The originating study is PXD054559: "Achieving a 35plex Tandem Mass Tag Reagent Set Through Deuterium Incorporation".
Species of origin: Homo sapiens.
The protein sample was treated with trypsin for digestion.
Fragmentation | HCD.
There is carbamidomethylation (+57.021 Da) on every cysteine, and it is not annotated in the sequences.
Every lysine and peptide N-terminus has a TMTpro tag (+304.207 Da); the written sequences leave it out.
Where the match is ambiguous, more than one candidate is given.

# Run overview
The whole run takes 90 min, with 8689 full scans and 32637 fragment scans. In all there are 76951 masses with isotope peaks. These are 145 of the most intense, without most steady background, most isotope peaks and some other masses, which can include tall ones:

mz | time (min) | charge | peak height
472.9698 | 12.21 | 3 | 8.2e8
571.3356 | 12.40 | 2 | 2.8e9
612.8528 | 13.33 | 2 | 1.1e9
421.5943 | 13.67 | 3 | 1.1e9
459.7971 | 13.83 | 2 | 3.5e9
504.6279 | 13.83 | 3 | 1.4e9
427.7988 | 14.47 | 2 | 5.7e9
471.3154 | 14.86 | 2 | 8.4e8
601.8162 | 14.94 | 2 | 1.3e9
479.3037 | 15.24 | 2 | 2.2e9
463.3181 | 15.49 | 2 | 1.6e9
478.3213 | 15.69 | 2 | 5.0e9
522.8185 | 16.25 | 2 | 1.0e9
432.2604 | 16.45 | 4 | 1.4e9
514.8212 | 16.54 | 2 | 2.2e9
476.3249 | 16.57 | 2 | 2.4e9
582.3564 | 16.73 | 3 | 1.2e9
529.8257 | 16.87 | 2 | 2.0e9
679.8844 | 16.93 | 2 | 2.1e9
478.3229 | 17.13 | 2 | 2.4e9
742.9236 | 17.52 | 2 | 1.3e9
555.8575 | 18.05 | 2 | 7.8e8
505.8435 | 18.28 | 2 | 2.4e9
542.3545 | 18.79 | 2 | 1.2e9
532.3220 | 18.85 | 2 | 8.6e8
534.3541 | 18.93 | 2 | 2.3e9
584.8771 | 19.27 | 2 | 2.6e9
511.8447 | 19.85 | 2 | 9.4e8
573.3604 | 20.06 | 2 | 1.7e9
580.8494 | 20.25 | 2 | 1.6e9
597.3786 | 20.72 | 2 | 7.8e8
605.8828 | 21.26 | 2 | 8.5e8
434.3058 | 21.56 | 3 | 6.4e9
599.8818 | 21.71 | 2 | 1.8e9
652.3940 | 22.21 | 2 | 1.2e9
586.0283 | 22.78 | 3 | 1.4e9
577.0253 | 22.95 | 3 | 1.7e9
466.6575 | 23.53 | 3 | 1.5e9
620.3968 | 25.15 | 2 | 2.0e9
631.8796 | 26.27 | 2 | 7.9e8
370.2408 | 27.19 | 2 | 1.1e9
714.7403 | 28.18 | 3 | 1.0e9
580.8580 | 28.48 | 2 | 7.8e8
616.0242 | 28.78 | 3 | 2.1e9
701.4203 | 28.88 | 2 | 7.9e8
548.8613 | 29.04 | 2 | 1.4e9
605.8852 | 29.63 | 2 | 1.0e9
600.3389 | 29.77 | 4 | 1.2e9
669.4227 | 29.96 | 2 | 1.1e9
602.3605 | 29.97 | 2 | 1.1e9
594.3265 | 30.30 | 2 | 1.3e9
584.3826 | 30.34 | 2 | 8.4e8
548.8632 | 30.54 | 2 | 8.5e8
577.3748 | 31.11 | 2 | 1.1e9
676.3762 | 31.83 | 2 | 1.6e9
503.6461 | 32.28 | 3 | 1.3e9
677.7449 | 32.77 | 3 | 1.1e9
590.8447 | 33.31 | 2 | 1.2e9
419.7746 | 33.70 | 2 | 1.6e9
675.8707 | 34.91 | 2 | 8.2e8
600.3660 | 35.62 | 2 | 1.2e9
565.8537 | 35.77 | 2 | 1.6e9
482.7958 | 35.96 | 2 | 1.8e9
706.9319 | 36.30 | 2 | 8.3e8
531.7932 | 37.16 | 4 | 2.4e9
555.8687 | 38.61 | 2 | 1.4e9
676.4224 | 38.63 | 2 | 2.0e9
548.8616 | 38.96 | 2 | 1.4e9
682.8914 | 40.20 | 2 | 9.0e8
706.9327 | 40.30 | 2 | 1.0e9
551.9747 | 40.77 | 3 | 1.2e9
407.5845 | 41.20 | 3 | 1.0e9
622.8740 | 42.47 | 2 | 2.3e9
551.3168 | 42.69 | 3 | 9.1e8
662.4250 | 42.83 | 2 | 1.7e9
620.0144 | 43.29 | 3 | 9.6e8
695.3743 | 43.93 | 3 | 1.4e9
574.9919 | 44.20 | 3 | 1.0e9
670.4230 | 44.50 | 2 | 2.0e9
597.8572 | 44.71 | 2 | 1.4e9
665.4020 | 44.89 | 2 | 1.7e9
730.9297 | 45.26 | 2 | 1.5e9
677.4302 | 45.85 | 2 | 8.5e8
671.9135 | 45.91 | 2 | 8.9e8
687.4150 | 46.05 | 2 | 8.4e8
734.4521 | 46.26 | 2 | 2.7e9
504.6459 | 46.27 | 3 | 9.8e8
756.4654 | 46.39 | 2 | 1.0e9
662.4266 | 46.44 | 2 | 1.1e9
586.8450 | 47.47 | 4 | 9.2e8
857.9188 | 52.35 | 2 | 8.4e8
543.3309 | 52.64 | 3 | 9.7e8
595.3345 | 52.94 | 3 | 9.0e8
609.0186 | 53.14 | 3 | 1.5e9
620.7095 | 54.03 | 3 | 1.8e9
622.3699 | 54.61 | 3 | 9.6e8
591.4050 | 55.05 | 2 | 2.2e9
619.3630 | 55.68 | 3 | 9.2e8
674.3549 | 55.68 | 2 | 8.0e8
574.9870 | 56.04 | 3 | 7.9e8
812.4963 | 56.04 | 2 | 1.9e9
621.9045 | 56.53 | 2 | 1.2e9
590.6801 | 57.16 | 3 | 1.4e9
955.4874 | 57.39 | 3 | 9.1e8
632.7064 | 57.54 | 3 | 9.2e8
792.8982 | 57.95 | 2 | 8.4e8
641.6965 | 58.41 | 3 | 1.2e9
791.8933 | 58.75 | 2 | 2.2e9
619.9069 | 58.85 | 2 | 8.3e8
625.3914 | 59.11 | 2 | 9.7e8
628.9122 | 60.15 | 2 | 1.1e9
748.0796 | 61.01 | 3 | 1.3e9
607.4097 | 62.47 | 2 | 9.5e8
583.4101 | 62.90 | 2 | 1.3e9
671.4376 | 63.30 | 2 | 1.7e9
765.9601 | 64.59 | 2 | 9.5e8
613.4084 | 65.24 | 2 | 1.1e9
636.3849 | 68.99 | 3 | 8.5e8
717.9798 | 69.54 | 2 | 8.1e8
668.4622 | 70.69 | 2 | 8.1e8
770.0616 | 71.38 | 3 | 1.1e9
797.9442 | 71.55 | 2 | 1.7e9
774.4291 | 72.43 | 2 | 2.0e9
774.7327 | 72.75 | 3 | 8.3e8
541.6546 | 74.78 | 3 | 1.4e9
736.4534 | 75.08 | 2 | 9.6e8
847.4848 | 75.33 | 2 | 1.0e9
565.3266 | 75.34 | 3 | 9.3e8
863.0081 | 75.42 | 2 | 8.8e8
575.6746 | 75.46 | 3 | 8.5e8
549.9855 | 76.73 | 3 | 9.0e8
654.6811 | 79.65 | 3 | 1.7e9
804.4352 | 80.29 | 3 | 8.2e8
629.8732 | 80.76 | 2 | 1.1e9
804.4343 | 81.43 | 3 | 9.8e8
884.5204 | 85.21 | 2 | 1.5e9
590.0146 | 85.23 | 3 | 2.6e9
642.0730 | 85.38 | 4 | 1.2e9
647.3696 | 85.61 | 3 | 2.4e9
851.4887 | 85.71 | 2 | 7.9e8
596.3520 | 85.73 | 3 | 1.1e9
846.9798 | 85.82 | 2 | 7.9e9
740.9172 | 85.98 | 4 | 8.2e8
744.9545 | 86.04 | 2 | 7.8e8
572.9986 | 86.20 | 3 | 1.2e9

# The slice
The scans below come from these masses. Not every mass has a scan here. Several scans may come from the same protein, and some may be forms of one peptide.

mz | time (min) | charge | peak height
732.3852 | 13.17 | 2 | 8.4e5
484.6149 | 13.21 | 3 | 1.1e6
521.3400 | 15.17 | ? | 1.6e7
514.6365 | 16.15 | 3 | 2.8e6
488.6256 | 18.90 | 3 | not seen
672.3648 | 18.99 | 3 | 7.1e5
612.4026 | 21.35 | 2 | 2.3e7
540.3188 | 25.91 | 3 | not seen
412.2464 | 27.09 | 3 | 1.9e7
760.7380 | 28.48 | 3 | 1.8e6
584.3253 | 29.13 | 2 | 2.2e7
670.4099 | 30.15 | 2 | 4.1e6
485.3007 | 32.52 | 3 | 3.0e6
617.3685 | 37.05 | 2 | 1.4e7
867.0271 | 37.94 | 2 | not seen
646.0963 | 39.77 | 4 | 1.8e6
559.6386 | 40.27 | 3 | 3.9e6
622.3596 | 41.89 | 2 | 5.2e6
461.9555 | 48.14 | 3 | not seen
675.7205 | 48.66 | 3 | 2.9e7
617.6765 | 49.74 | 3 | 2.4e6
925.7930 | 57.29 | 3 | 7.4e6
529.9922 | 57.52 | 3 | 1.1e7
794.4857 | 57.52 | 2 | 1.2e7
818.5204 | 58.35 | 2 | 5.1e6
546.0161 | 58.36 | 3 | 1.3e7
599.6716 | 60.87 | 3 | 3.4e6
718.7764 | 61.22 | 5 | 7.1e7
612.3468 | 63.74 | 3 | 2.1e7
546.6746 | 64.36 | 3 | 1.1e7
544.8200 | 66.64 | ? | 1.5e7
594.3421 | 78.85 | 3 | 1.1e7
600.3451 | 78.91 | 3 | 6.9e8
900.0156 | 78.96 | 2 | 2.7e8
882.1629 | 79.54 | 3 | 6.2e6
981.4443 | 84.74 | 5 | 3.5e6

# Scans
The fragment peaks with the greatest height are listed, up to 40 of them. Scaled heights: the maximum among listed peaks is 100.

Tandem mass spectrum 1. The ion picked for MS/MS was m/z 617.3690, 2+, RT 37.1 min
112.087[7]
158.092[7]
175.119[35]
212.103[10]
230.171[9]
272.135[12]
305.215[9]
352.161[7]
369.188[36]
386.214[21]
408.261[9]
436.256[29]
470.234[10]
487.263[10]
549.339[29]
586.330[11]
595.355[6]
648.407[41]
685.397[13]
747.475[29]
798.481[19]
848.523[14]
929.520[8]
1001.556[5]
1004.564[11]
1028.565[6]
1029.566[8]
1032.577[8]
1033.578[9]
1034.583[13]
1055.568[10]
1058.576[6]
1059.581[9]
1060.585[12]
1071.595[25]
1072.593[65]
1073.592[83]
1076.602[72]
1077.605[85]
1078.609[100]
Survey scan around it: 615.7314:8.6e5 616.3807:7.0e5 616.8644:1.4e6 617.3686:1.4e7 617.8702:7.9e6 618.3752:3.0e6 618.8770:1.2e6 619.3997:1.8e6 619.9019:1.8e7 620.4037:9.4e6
Peak annotations:
ion	m/z
y1 +R	175.119
y3 +PN	386.214
y4 +T	487.263
y5 +V	586.330
y6 +V	685.397
y7 +I	798.481
b1 +M	436.256
b2 +I	549.339
b3 +V	648.407
b4 +V	747.475
b5 +T	848.523
y1-NH3	158.092
y2-NH3	272.135
y3-NH3	369.188
y4-NH3	470.234
a1	408.261
immonium R-NH3	112.087
cleaved tag	305.215
Call: MIVVTPNR
Match confidence: 99%

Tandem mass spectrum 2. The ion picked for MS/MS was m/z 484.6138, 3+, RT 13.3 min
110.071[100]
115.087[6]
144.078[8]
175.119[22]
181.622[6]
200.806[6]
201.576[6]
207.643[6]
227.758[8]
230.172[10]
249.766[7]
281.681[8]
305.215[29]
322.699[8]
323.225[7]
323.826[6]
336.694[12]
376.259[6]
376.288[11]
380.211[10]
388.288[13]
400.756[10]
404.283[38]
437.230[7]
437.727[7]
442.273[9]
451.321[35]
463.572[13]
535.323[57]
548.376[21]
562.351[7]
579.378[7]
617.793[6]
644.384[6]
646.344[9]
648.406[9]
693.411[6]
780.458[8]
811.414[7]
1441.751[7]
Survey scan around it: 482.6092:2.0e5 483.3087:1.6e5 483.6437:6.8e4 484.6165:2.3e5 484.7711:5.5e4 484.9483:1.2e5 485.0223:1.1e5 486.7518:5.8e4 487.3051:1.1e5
Peak annotations:
ion	m/z
y1 +K	451.321
y2 +Q	579.378
y4 +SN	780.458
b1 +V	404.283
b2 +M	535.323
b3++ +H	336.694
b4++ +S	380.211
b5++ +N	437.230
y2-NH3	562.351
y2-NH3++	281.681
a1	376.288
a3	644.384
immonium H	110.071
cleaved tag	305.215
Call: VMHSNQK
Match confidence: 99%

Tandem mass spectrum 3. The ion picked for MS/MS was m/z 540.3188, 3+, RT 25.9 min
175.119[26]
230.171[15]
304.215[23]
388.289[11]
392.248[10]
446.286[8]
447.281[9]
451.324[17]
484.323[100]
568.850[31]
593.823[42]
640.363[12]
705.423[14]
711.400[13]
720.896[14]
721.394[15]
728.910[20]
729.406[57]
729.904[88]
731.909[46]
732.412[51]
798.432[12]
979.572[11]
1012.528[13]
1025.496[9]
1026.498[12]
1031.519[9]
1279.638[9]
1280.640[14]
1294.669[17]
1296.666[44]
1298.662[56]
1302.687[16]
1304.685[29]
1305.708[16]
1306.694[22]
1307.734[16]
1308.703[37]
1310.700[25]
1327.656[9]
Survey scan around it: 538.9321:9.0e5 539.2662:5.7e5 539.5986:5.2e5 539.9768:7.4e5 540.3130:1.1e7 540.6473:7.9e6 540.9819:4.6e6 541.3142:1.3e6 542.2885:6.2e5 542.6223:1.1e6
Peak annotations:
ion	m/z
y1 +K	451.324
y2++ +R	304.215
b1 +S	392.248
b3 +FT	640.363
b4 +A	711.400
b5 +S	798.432
b7 +VD	1012.528
y3-NH3	705.423
Call: SFTASVDRK
Match confidence: 90%

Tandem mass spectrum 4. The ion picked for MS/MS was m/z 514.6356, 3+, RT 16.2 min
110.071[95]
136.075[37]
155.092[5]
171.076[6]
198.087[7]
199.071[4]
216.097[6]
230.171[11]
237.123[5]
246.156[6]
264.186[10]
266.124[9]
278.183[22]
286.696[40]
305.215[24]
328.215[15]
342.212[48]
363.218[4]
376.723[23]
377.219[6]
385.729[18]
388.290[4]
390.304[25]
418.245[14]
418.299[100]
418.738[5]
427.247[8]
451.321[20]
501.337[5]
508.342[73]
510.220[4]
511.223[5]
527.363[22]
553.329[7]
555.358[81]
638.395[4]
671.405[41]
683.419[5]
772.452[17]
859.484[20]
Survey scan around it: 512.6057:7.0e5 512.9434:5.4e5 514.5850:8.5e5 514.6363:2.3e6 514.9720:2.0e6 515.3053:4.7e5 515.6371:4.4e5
Peak annotations:
ion	m/z
y1 +K	451.321
y2 +G	508.342
y3 +Y	671.405
y4 +T	772.452
y5 +S	859.484
b1 +I	418.299
b2 +H	555.358
b2++	278.183
b3 +Q	683.419
b3++	342.212
b4++ +S	385.729
b4-H2O++	376.723
b4-NH3++	377.219
b5-H2O++	427.247
a1	390.304
a2	527.363
internal QS-H2O	198.087
internal QS	216.097
internal HQ	266.124
immonium H	110.071
immonium Y	136.075
cleaved tag	305.215
Call: IHQSTYGK
Match confidence: 99%

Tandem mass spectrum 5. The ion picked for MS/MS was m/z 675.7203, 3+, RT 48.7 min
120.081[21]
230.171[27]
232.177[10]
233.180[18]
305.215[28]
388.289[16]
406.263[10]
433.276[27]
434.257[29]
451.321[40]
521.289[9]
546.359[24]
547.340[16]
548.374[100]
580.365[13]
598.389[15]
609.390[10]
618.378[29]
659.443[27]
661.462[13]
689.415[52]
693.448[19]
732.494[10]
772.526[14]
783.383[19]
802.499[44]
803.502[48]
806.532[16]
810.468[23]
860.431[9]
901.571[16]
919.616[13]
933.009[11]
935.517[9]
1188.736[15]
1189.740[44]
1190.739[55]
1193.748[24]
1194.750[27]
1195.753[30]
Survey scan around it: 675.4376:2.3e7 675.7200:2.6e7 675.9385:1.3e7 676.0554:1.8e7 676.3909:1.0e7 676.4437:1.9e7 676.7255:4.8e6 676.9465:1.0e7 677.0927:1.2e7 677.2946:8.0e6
Peak annotations:
ion	m/z
y1 +K	451.321
y2 +F	598.389
y4 +PD	810.468
b1 +T	406.263
b2 +D	521.289
b4 +FD	783.383
immonium F	120.081
cleaved tag	305.215
Call: TDFDKPDFK
Match confidence: 90%

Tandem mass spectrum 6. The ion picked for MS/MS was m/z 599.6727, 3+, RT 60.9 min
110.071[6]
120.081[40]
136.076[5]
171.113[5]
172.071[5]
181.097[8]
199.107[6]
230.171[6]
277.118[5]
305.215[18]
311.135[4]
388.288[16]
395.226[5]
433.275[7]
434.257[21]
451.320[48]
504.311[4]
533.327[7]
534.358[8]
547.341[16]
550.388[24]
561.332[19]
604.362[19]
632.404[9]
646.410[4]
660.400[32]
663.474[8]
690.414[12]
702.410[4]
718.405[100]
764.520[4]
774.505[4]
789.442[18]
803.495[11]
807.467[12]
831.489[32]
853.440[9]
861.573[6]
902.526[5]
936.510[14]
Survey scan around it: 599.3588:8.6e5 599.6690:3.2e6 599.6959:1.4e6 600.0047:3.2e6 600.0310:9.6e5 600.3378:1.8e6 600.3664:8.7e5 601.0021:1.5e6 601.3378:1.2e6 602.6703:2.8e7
Peak annotations:
ion	m/z
y1 +K	451.320
y5	853.440
b1 +E	434.257
b2 +I	547.341
b3 +G	604.362
b4 +N	718.405
b5 +I	831.489
y2-CH4SO	534.358
y5-CH4SO	789.442
y6-CH4SO	902.526
a4	690.414
a5	803.495
internal IG	171.113
internal GN	172.071
cleaved tag	305.215
Call: EIGNIIS(-h2o)DAM(ox)K
Match confidence: 55%
Runners-up: EIGNIISD(-h2o)AM(ox)K - 30%
These differ only in where the modification sits.

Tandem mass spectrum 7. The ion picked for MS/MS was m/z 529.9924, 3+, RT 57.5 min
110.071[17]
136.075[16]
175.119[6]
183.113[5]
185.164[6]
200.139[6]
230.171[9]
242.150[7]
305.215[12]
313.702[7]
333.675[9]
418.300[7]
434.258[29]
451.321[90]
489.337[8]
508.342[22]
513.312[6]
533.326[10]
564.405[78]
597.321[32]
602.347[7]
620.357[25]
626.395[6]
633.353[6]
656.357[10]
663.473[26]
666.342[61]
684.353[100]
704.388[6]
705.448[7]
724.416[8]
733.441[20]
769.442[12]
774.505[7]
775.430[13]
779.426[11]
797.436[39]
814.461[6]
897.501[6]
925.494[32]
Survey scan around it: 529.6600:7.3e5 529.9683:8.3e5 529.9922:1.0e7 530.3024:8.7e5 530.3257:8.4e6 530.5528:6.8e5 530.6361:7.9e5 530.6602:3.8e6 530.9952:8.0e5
Peak annotations:
ion	m/z
y1 +K	451.321
y2 +L	564.405
y3 +V	663.473
b1 +E	434.258
b2 +Y	597.321
b3 +S	684.353
b4 +L	797.436
b5 +Q	925.494
y4-NH3	774.505
b3-H2O	666.342
b4-H2O	779.426
a3	656.357
a4	769.442
a5	897.501
internal LQ	242.150
immonium Y	136.075
cleaved tag	305.215
Call: EYSLQVLK
Match confidence: 99%

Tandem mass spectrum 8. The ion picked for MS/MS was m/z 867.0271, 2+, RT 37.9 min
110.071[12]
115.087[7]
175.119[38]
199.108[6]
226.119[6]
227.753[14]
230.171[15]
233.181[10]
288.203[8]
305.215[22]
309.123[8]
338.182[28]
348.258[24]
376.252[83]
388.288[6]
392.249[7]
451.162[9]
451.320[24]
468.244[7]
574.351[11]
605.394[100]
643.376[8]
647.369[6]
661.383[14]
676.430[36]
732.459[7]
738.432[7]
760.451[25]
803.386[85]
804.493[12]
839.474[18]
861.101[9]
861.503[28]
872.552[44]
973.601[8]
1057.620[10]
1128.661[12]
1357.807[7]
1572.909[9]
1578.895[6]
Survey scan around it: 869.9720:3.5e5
Peak annotations:
ion	m/z
y1 +K	451.320
y3 +PG	605.394
y4 +A	676.430
y6 +PV	872.552
y7 +T	973.601
y11	1357.807
b1 +A	376.252
b3 +PT	574.351
b4 +S	661.383
b5 +V	760.451
b6 +T	861.503
b8 +PV	1057.620
b9 +A	1128.661
b4-H2O	643.376
a1	348.258
a5	732.459
internal PT	199.108
internal APG	226.119
cleaved tag	305.215
Call: APTSVTPVAPGK
Match confidence: 99%

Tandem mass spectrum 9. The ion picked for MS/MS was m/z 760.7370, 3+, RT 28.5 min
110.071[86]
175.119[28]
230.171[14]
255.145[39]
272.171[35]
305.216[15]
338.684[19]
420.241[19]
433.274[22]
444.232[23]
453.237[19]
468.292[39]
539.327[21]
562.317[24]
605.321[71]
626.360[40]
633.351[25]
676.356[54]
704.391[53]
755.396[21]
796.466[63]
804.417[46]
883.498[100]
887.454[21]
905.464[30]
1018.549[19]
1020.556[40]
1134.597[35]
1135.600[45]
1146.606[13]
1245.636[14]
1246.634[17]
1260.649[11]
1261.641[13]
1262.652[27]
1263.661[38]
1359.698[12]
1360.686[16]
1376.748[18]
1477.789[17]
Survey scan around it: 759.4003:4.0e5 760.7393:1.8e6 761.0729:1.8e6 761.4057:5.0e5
Peak annotations:
ion	m/z
y1 +R	175.119
y2 +P	272.171
y4 +PV	468.292
y5 +A	539.327
y6 +S	626.360
y8 +GL	796.466
y9 +S	883.498
y10 +H	1020.556
y11 +N	1134.597
y12 +Q	1262.652
b1 +D	420.241
b3 +GQ	605.321
b4 +A	676.356
b5 +Q	804.417
b6 +T	905.464
b7 +L	1018.549
b8 +Q	1146.606
b9 +N	1260.649
y2-NH3	255.145
y12-NH3	1245.636
b6-H2O	887.454
immonium H	110.071
cleaved tag	305.216
y11 iso1	1135.600
y12-NH3 iso1	1246.634
y12 iso1	1263.661
Call: DGQAQTLQNHSGLSAPVPR
Match confidence: 99%

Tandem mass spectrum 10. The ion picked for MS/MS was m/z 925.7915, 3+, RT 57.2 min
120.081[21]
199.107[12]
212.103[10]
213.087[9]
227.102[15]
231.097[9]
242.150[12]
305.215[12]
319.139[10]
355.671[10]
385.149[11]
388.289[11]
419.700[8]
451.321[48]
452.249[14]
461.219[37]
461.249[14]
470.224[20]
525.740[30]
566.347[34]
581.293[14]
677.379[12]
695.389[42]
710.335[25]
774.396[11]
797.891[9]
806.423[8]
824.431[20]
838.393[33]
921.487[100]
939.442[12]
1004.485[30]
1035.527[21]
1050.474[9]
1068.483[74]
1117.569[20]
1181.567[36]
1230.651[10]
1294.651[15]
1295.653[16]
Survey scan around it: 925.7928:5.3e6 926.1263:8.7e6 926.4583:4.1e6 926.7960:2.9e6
Peak annotations:
ion	m/z
y1 +K	451.321
y2 +D	566.347
y3 +E	695.389
y4 +E	824.431
y5 +P	921.487
y5++	461.249
y6 +N	1035.527
b1 +M(ox)	452.249
b2 +E	581.293
b3 +E	710.335
b4 +Q	838.393
b5 +T	939.442
b6 +E	1068.483
b7 +I	1181.567
b8 +L	1294.651
y3-H2O	677.379
y4-H2O	806.423
b4-CH4SO	774.396
b6-CH4SO	1004.485
b6-H2O	1050.474
b7-CH4SO	1117.569
b8-CH4SO	1230.651
internal PE-CO	199.107
internal NP	212.103
internal TE-H2O	213.087
internal PE	227.102
internal TE	231.097
internal LQ	242.150
internal NGF	319.139
immonium F	120.081
cleaved tag	305.215
b8 iso1	1295.653
Call: M(ox)EEQTEILQNGFNPEEDK
Match confidence: 99%

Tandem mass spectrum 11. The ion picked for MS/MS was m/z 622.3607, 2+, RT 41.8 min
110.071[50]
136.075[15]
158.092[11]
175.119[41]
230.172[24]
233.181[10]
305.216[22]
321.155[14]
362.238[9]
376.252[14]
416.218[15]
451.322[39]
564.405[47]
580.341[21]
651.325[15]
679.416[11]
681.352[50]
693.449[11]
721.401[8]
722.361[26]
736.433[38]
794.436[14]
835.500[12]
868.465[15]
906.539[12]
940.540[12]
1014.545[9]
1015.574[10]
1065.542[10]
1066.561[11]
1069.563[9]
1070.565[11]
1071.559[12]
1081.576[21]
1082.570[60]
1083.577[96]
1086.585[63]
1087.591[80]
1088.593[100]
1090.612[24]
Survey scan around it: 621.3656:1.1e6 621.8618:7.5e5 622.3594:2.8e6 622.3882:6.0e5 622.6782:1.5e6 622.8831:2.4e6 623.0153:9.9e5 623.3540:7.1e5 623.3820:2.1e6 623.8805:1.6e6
Peak annotations:
ion	m/z
y1 +R	175.119
y7	721.401
y8 +F	868.465
b1 +A	376.252
b3 +FG	580.341
b4 +V	679.416
b5 +G	736.433
b6 +V	835.500
b7 +A	906.539
y1-NH3	158.092
y2-NH3	321.155
immonium Y	136.075
cleaved tag	305.216
Call: AFGVGVAYR
Match confidence: 99%

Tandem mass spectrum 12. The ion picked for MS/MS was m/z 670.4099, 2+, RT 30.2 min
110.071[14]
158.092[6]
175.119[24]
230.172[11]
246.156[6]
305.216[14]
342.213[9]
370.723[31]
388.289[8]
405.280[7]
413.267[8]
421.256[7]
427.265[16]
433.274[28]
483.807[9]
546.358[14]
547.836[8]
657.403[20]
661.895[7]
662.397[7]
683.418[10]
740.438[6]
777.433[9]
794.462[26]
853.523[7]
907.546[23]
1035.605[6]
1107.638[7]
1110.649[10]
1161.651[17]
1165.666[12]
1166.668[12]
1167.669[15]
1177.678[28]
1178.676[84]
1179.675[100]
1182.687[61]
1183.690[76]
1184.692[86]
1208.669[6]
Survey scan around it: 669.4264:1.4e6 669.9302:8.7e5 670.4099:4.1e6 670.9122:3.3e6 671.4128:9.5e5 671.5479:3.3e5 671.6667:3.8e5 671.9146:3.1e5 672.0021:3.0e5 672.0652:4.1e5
Peak annotations:
ion	m/z
y1 +R	175.119
y2 +A	246.156
y6	657.403
y7 +H	794.462
y8 +L	907.546
b1 +Q	433.274
b2 +L	546.358
b3 +H	683.418
b4 +G	740.438
b4++	370.723
b5 +L	853.523
b5++	427.265
b6++ +L	483.807
b7++ +Q	547.836
y1-NH3	158.092
y7-NH3	777.433
a1	405.280
precursor-NH3++	661.895
internal LHGL	421.256
immonium H	110.071
cleaved tag	305.216
precursor-NH3++ iso1	662.397
Call: QLHGLLQAR
Match confidence: 99%

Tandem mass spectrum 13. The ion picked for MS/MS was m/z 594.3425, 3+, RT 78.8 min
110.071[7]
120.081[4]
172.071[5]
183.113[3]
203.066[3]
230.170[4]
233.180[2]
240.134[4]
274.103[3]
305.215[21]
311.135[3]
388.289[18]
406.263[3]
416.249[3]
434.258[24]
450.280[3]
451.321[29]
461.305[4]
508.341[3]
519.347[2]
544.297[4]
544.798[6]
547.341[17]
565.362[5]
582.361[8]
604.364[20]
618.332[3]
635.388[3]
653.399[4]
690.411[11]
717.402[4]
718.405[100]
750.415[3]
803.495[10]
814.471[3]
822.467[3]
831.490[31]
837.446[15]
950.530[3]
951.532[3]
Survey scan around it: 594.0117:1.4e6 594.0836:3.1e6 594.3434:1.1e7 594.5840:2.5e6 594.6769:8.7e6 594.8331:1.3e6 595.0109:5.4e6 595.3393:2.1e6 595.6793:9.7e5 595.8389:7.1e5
Peak annotations:
ion	m/z
y1 +K	451.321
y2 +M	582.361
y3 +A	653.399
y4 +D(-h2o)	750.415
y5 +S	837.446
y6 +I	950.530
b1 +E	434.258
b2 +I	547.341
b3 +G	604.364
b4 +N	718.405
b5 +I	831.490
y3-H2O	635.388
b5-NH3	814.471
a1	406.263
a2	519.347
a4	690.411
a5	803.495
internal GN	172.071
cleaved tag	305.215
y6 iso1	951.532
Call: EIGNIISD(-h2o)AMK
Match confidence: 65%
Runners-up: EIGNIIS(-h2o)DAMK - 20%
These differ only in where the modification sits.

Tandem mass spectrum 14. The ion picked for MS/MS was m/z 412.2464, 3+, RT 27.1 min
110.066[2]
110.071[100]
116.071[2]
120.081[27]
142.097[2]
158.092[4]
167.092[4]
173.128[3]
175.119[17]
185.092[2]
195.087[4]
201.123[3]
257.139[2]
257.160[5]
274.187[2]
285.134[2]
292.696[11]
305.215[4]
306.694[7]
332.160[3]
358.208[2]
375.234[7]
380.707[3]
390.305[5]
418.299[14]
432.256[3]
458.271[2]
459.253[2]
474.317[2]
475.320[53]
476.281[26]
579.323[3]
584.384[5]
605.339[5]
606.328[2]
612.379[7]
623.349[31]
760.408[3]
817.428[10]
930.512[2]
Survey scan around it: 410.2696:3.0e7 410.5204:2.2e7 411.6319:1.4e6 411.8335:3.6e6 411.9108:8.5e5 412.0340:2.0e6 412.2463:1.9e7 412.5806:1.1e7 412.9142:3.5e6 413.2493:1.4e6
Peak annotations:
ion	m/z
y1 +R	175.119
y2 +V	274.187
y3 +T	375.234
y4 +T	476.281
y5 +F	623.349
y6 +H	760.408
y6++	380.707
y7 +G	817.428
b1 +L	418.299
b2 +G	475.320
b3 +H	612.379
b3++	306.694
y1-NH3	158.092
y2-NH3	257.160
y3-NH3	358.208
y4-H2O	458.271
y4-NH3	459.253
y5-H2O	605.339
y5-NH3	606.328
a1	390.305
a3	584.384
internal GH-CO	167.092
internal TV-CO	173.128
internal GH	195.087
internal TV	201.123
internal HF-CO	257.139
internal HF	285.134
immonium H	110.071
immonium F	120.081
cleaved tag	305.215
Call: LGHFTTVR
Match confidence: 99%

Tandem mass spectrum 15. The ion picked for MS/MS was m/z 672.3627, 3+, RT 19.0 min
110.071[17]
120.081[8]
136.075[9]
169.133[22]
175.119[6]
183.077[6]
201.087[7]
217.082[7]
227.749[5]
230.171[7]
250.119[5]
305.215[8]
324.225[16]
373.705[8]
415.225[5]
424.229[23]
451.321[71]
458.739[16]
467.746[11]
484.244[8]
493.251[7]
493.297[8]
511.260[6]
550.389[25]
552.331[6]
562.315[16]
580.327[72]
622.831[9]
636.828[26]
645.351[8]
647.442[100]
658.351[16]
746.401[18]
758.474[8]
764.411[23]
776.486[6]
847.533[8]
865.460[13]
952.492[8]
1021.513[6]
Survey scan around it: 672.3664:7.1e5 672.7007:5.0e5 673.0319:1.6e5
Peak annotations:
ion	m/z
y1 +K	451.321
y2 +V	550.389
y3 +P	647.442
y3++	324.225
y4 +E	776.486
b2 +ST	493.297
b3 +S	580.327
b5 +PS	764.411
b6 +T	865.460
b7 +S	952.492
y4-H2O	758.474
b3-H2O	562.315
b5-H2O	746.401
b8-H2O	1021.513
a3	552.331
internal EA-H2O	183.077
internal EA	201.087
internal SE	217.082
cleaved tag	305.215
Call: STSPSTSSEAEPVK
Match confidence: 99%

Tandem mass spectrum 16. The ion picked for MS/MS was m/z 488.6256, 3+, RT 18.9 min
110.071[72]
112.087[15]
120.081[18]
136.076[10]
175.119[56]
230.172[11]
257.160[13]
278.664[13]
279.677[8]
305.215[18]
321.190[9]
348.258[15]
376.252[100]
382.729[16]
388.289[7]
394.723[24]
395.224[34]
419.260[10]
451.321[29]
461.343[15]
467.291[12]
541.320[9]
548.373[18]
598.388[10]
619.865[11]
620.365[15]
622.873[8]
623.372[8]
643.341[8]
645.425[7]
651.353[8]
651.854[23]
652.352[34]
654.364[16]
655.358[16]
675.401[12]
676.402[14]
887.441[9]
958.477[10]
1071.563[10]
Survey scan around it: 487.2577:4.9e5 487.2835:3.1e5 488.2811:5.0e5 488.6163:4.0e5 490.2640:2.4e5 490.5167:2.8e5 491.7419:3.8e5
Peak annotations:
ion	m/z
y1 +K	451.321
y2 +F	598.388
b1 +A	376.252
b2++ +H	257.160
b4++ +AG	321.190
a1	348.258
immonium H	110.071
immonium F	120.081
cleaved tag	305.215
Call: AHAGPGAFK
Match confidence: 99%

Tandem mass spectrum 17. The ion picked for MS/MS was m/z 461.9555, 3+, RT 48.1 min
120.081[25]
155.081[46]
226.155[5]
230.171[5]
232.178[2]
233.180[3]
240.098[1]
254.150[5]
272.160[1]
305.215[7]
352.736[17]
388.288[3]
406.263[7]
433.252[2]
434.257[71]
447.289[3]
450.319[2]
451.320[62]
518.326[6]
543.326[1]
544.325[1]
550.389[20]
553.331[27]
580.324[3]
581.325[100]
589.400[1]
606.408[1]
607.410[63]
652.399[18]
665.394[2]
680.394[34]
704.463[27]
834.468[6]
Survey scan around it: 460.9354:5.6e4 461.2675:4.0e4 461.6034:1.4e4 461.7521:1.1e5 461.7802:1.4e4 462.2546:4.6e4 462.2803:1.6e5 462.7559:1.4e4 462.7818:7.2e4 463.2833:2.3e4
Peak annotations:
ion	m/z
y1 +K	451.320
y2 +V	550.389
y3 +G	607.410
y4 +P	704.463
y4++	352.736
b1 +E	434.257
b2 +F	581.325
b3 +V	680.394
b5 +PG	834.468
y3-H2O	589.400
a1	406.263
a2	553.331
a3	652.399
internal PG	155.081
internal VPG	254.150
immonium F	120.081
cleaved tag	305.215
Call: EFVPGVK
Match confidence: 99%

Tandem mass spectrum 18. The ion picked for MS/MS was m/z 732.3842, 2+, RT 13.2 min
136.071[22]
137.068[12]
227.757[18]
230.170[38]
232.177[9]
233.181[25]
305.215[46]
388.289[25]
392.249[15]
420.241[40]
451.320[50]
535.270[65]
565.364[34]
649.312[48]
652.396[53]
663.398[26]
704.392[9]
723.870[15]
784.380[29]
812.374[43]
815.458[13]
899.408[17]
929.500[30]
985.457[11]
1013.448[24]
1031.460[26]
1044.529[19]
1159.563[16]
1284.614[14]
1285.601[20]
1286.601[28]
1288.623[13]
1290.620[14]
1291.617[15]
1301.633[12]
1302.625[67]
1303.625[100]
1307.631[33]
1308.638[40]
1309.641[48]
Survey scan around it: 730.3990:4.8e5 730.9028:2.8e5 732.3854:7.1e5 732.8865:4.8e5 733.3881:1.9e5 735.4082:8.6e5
Peak annotations:
ion	m/z
y1 +K	451.320
y2 +N	565.364
y3 +S	652.396
y4 +Y	815.458
y5 +N	929.500
y6 +D	1044.529
b1 +D	420.241
b2 +D	535.270
b3 +N	649.312
b4 +Y	812.374
b5 +S	899.408
b6 +N	1013.448
a1	392.249
a4	784.380
a6	985.457
precursor-NH3++	723.870
cleaved tag	305.215
Call: DDNYSNK
Match confidence: 99%

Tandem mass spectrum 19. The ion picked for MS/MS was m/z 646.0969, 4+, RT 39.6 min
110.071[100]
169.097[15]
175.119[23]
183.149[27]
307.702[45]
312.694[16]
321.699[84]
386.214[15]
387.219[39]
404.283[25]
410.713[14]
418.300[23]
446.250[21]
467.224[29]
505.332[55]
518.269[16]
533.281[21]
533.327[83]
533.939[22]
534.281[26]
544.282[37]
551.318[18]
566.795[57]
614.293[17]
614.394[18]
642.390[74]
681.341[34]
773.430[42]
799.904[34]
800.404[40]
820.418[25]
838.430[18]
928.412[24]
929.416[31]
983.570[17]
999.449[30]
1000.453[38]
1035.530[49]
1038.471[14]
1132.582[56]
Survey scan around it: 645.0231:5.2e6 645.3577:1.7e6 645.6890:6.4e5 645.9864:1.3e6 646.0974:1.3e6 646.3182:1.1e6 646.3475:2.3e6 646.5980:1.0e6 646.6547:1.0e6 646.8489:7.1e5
Peak annotations:
ion	m/z
y1 +R	175.119
y3 +PN	386.214
y5 +SA	544.282
y6 +H	681.341
y10	1035.530
y10++	518.269
y11 +P	1132.582
y11++	566.795
y16++	799.904
b1 +L	418.300
b2 +S	505.332
b3 +H	642.390
b3++	321.699
b4 +M	773.430
b4++	387.219
b6 +PL	983.570
b3-H2O++	312.694
a3	614.394
internal PA	169.097
internal PPASN	467.224
immonium H	110.071
y16++ iso1	800.404
Call: LSHMPLPPASNPPGTVHSAPNR
Match confidence: 99%

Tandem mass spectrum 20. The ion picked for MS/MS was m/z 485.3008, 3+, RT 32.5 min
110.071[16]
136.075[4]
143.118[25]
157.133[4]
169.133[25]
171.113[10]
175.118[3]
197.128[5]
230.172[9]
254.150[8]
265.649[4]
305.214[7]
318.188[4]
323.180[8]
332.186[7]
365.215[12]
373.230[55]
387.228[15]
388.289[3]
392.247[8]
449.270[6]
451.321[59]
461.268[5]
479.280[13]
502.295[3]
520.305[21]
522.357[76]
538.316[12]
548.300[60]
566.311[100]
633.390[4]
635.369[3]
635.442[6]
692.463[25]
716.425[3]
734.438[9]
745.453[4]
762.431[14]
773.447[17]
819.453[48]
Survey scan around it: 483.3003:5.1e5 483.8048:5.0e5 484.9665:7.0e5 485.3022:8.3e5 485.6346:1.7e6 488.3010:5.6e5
Peak annotations:
ion	m/z
y1 +K	451.321
y2 +A	522.357
y3 +L	635.442
y4 +G	692.463
b1 +S	392.247
b2 +S	479.280
b3 +S	566.311
b5 +PV	762.431
b6 +G	819.453
b2-H2O	461.268
b3-H2O	548.300
a3	538.316
a5	734.438
internal GL-CO	143.118
internal PV-CO	169.133
internal GL	171.113
internal PV	197.128
internal PVG	254.150
cleaved tag	305.214
Call: SSSPVGLAK
Match confidence: 99%

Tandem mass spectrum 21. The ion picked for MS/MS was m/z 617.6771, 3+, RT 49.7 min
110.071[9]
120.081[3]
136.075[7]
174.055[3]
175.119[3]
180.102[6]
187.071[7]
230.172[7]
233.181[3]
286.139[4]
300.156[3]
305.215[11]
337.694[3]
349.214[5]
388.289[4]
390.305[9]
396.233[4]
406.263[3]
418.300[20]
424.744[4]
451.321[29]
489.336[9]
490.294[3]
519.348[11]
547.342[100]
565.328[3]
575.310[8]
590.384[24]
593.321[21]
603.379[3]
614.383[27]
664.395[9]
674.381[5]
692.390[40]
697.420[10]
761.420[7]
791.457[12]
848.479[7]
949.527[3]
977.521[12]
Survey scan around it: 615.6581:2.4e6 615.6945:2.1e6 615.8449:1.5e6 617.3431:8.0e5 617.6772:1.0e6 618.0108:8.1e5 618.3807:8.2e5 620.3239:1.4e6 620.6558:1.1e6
Peak annotations:
ion	m/z
y1 +K	451.321
y2 +Y	614.383
y3 +M(ox)	761.420
b4	593.321
b5 +V	692.390
b6 +V	791.457
b7 +G	848.479
b8 +E	977.521
y3-CH4SO	697.420
b4-H2O	575.310
b5-H2O	674.381
a4	565.328
a5	664.395
a8	949.527
internal VGE	286.139
internal GEL	300.156
immonium Y	136.075
cleaved tag	305.215
Call: GSGSVVGELM(ox)YK
Match confidence: 99%

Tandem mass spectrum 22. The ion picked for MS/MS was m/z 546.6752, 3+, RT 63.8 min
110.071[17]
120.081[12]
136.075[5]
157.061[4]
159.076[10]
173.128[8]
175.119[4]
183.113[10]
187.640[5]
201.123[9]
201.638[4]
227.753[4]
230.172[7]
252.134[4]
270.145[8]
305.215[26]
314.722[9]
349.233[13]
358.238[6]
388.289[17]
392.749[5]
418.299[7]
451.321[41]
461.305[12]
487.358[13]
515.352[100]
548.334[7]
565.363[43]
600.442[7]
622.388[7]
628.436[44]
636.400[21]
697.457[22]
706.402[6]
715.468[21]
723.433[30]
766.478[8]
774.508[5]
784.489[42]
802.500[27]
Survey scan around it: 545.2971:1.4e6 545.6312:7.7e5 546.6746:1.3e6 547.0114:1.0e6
Peak annotations:
ion	m/z
y1 +K	451.321
y2 +N	565.363
y3 +A	636.400
y4 +S	723.433
b2 +PL	515.352
b3 +L	628.436
b4 +S	715.468
b5 +S	802.500
y2-NH3	548.334
y4-NH3	706.402
b4-H2O	697.457
b5-H2O	784.489
a2	487.358
a3	600.442
a5	774.508
internal SA	159.076
internal LS-CO	173.128
internal LS-H2O	183.113
internal LS	201.123
cleaved tag	305.215
Call: PLLSSLSANK
Match confidence: 99%

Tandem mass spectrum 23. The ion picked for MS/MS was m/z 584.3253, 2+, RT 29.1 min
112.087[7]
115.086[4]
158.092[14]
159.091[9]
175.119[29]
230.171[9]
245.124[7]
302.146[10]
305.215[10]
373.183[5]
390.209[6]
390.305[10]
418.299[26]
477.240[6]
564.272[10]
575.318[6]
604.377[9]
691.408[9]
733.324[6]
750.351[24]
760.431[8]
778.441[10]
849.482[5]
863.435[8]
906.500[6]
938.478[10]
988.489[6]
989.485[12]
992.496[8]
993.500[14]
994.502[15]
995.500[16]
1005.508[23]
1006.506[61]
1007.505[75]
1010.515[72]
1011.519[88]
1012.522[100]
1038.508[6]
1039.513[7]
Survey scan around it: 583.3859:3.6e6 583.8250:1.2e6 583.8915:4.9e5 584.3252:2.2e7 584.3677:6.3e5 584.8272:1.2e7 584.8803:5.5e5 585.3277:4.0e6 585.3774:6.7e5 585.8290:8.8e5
Peak annotations:
ion	m/z
y1 +R	175.119
y4 +AGS	390.209
y5 +S	477.240
y6 +S	564.272
y7 +W	750.351
b1 +L	418.299
b2 +W	604.377
b3 +S	691.408
b4 +S	778.441
b5 +A	849.482
b6 +G	906.500
y1-NH3	158.092
y2-NH3	245.124
y3-NH3	302.146
y4-NH3	373.183
y7-NH3	733.324
b4-H2O	760.431
a1	390.305
precursor-H2O++	575.318
immonium R-NH3	112.087
immonium W	159.091
cleaved tag	305.215
Call: LWSSAGSR
Match confidence: 99%

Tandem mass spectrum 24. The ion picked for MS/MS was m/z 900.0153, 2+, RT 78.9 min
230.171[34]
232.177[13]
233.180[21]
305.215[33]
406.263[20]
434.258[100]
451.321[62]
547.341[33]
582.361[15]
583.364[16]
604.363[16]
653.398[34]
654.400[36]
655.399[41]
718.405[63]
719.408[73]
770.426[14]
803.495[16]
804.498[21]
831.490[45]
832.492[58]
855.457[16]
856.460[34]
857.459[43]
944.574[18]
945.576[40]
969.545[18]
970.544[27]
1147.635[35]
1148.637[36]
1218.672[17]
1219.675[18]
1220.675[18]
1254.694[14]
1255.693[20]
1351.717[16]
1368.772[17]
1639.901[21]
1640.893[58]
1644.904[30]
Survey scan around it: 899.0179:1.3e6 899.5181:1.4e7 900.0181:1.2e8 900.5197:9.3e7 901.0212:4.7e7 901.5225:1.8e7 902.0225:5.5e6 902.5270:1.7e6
Peak annotations:
ion	m/z
y1 +K	451.321
y2 +M	582.361
y3 +A	653.398
y5 +SD	855.457
b1 +E	434.258
b2 +I	547.341
b3 +G	604.363
b4 +N	718.405
b5 +I	831.490
b6 +I	944.574
a1	406.263
a5	803.495
cleaved tag	305.215
Call: EIGNIISDAMK
Match confidence: 99%

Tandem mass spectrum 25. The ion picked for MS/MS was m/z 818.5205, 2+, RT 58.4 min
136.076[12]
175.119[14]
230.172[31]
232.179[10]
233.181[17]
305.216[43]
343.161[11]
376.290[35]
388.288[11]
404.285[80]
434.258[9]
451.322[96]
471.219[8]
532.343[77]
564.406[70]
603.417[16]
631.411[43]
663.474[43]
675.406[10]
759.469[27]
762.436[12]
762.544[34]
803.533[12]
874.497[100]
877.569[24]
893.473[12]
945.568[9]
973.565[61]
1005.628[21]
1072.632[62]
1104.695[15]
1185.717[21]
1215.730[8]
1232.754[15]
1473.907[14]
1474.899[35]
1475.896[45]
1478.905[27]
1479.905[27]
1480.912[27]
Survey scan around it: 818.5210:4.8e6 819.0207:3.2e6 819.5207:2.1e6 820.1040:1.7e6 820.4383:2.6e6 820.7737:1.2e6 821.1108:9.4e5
Peak annotations:
ion	m/z
y1 +K	451.322
y2 +L	564.406
y3 +V	663.474
y4 +V	762.544
y5 +D	877.569
y6 +Q	1005.628
y7 +V	1104.695
y8 +Q	1232.754
b1 +V	404.285
b2 +Q	532.343
b3 +V	631.411
b4 +Q	759.469
b5 +D	874.497
b6 +V	973.565
b7 +V	1072.632
b8 +L	1185.717
y8-NH3	1215.730
a1	376.290
a3	603.417
a6	945.568
internal VQD	343.161
internal QVQD	471.219
cleaved tag	305.216
Call: VQVQDVVLK
Match confidence: 99%

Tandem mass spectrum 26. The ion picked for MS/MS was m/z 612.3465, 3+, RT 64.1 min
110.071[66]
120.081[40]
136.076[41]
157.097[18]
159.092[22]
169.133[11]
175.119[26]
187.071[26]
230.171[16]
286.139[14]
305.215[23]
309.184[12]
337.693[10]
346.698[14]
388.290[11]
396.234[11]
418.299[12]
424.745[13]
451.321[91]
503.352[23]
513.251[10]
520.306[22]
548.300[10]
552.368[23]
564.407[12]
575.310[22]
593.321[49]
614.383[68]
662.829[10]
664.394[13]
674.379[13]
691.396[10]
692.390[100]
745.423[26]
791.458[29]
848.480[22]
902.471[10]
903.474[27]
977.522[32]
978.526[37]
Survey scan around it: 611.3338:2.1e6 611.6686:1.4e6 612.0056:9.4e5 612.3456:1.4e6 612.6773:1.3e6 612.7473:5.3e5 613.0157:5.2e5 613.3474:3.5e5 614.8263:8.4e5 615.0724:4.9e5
Compared with scan 21, this peptide measures about 15.99 Da lighter. The peaks in common include that scan's b4, b5, b6, b7, b8, y1 and y2. Moved by the same mass: that scan's y3 to 745.423.
Peak annotations:
ion	m/z
y1 +K	451.321
y2 +Y	614.383
y3 +M	745.423
b4	593.321
b5 +V	692.390
b6 +V	791.458
b7 +G	848.480
b8 +E	977.522
b4-H2O	575.310
b5-H2O	674.379
a5	664.394
internal VG	157.097
internal GE	187.071
internal VGE	286.139
immonium Y	136.076
cleaved tag	305.215
b8 iso1	978.526
Call: GSGSVVGELMYK
Match confidence: 99%

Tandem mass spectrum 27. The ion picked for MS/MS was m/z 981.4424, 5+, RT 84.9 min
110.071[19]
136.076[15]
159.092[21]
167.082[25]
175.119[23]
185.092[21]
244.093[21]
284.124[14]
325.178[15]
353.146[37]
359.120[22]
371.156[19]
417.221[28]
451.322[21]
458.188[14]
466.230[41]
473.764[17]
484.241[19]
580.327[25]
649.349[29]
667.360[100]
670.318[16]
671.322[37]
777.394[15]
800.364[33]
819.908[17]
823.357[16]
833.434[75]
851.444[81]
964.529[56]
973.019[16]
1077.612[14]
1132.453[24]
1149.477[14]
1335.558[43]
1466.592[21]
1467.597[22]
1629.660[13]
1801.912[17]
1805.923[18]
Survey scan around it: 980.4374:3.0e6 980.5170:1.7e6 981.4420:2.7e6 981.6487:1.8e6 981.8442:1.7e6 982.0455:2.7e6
Peak annotations:
ion	m/z
y1 +R	175.119
y6	823.357
b3 +SST	580.327
b4 +S	667.360
b6 +PS	851.444
b7 +I	964.529
b8 +I	1077.612
y9-CH4SO	1149.477
y10-CH4SO	1335.558
y12-CH4SO	1629.660
b4-H2O	649.349
b6-H2O	833.434
internal SP-H2O	167.082
internal SP	185.092
internal NE	244.093
internal NED	359.120
internal NEDV	458.188
immonium H	110.071
immonium Y	136.076
immonium W	159.092
Call: SSTSPSIINEDVIINGHSHEDDNPFAEYMWM(ox)ENEEEFNR
Match confidence: 30%
Runners-up: SSTSPSIINEDVIINGHSHEDDNPFAEYM(ox)WMENEEEFNR - 25%
These differ only in where the modification sits.

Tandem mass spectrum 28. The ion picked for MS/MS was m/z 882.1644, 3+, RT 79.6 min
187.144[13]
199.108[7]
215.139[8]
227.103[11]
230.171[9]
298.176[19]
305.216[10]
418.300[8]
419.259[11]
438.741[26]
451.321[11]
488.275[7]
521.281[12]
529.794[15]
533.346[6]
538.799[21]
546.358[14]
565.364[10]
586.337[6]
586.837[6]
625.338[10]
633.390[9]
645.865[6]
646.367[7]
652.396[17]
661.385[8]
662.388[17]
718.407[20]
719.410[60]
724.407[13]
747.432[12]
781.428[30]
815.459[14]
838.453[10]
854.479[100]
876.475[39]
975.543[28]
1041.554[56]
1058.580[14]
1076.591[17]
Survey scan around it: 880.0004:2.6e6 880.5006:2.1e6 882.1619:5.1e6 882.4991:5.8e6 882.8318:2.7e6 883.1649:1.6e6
Peak annotations:
ion	m/z
y1 +K	451.321
y2 +N	565.364
y3 +S	652.396
y4 +Y	815.459
y6 +PE	1041.554
y6++	521.281
b1 +L	418.300
b2 +Q	546.358
b3 +S	633.390
b4 +N	747.432
b5 +E	876.475
b6 +V	975.543
b7 +T	1076.591
b7-H2O	1058.580
internal TL-CO	187.144
internal PE-CO	199.108
internal TL	215.139
internal PE	227.103
internal TVP	298.176
cleaved tag	305.216
Call: LQSNEVTLTLTVPEYSNK
Match confidence: 99%

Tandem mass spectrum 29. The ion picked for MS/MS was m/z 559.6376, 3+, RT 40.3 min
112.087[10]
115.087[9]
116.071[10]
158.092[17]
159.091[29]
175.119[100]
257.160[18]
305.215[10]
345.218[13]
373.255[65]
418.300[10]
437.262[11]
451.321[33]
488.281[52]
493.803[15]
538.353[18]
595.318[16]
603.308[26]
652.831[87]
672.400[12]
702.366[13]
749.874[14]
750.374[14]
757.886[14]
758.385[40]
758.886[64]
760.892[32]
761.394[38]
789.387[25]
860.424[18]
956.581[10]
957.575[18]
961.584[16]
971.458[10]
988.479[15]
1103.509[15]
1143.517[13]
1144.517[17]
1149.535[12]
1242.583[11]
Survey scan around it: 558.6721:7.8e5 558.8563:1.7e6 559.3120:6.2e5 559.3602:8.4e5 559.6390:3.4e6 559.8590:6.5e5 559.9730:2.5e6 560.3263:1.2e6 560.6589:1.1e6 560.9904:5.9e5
Peak annotations:
ion	m/z
y1 +R	175.119
y3 +VV	373.255
y4 +D	488.281
y5 +D	603.308
y6 +W	789.387
y7 +A	860.424
y8 +Q	988.479
y9 +D	1103.509
b1 +I	418.300
b3++ +RD	345.218
b7++	595.318
b8++ +D	652.831
b9++ +V	702.366
y1-NH3	158.092
y2-NH3	257.160
y8-NH3	971.458
y10-NH3	1242.583
b3-NH3	672.400
immonium R-NH3	112.087
immonium W	159.091
cleaved tag	305.215
Call: IRDQAWDDVVR
Match confidence: 99%

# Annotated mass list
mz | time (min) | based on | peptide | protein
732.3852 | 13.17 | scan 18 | DDNYSNK | PRORP
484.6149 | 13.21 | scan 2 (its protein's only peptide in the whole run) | VMHSNQK | RAVER2 (rests on one peptide)
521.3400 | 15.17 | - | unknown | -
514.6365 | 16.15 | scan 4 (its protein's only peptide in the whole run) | IHQSTYGK | HIRA (rests on one peptide)
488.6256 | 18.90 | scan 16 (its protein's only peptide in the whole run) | AHAGPGAFK | ZNF335 (rests on one peptide)
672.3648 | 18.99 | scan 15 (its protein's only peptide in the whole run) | STSPSTSSEAEPVK | CDC42BPA (rests on one peptide)
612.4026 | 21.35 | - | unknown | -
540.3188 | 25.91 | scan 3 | SFTASVDRK | NOL11
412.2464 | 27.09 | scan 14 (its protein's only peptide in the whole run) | LGHFTTVR | TLK1 (or a close relative) (rests on one peptide)
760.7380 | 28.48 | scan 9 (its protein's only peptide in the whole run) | DGQAQTLQNHSGLSAPVPR | CHD6 (rests on one peptide)
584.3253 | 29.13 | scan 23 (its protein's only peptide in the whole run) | LWSSAGSR | PNPT1 (rests on one peptide)
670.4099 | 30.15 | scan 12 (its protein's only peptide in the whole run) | QLHGLLQAR | MINPP1 (rests on one peptide)
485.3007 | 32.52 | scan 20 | SSSPVGLAK | EIF4ENIF1
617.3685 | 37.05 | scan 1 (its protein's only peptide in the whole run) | MIVVTPNR | MIOS (rests on one peptide)
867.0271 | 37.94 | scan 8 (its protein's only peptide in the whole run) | APTSVTPVAPGK | DCP1B (rests on one peptide)
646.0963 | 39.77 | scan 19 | LSHMPLPPASNPPGTVHSAPNR | BCL9L
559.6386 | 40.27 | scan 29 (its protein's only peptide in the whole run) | IRDQAWDDVVR | MPHOSPH10 (rests on one peptide)
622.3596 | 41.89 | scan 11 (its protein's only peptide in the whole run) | AFGVGVAYR | FSD1 (rests on one peptide)
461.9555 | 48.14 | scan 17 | EFVPGVK | PAIP2 (or a close relative)
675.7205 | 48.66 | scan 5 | TDFDKPDFK | SRBD1
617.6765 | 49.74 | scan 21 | GSGSVVGELM(ox)YK | SLC25A12
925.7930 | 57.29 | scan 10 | M(ox)EEQTEILQNGFNPEEDK | NOL11
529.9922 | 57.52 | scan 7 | EYSLQVLK | SHMT2
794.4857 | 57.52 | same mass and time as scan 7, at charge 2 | EYSLQVLK | SHMT2
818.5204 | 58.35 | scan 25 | VQVQDVVLK | SRBD1
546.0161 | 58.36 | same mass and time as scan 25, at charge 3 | VQVQDVVLK | SRBD1
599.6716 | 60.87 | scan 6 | EIGNIIS(-h2o)DAM(ox)K (site uncertain) | HSPD1
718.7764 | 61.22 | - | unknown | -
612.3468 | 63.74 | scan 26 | GSGSVVGELMYK | SLC25A12
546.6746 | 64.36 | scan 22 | PLLSSLSANK | EIF4ENIF1
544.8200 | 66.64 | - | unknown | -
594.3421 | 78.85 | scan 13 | EIGNIISD(-h2o)AMK (site uncertain) | HSPD1
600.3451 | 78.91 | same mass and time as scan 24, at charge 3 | EIGNIISDAMK | HSPD1
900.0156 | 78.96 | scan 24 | EIGNIISDAMK | HSPD1
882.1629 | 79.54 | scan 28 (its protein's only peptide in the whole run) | LQSNEVTLTLTVPEYSNK | NFATC4 (rests on one peptide)
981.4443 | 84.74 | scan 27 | SSTSPSIINEDVIINGHSHEDDNPFAEYMWM(ox)ENEEEFNR (only a guess) | PAIP2, if the peptide is right

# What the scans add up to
- Scans 3 and 10: 2 peptides of Nucleolar protein 11 (NOL11, Q9H8H0). These scans cover residues 206-214 and 539-556 of its 719 residues.
- Scans 5 and 25: 2 peptides of S1 RNA-binding domain-containing protein 1 (SRBD1, Q8N5C6). These scans cover residues 10-18 and 899-907 of its 995 residues.
- Scans 20 and 22: 2 peptides of Eukaryotic translation initiation factor 4E transporter (EIF4ENIF1, Q9NRA8). These scans cover residues 411-420 and 949-957 of its 985 residues.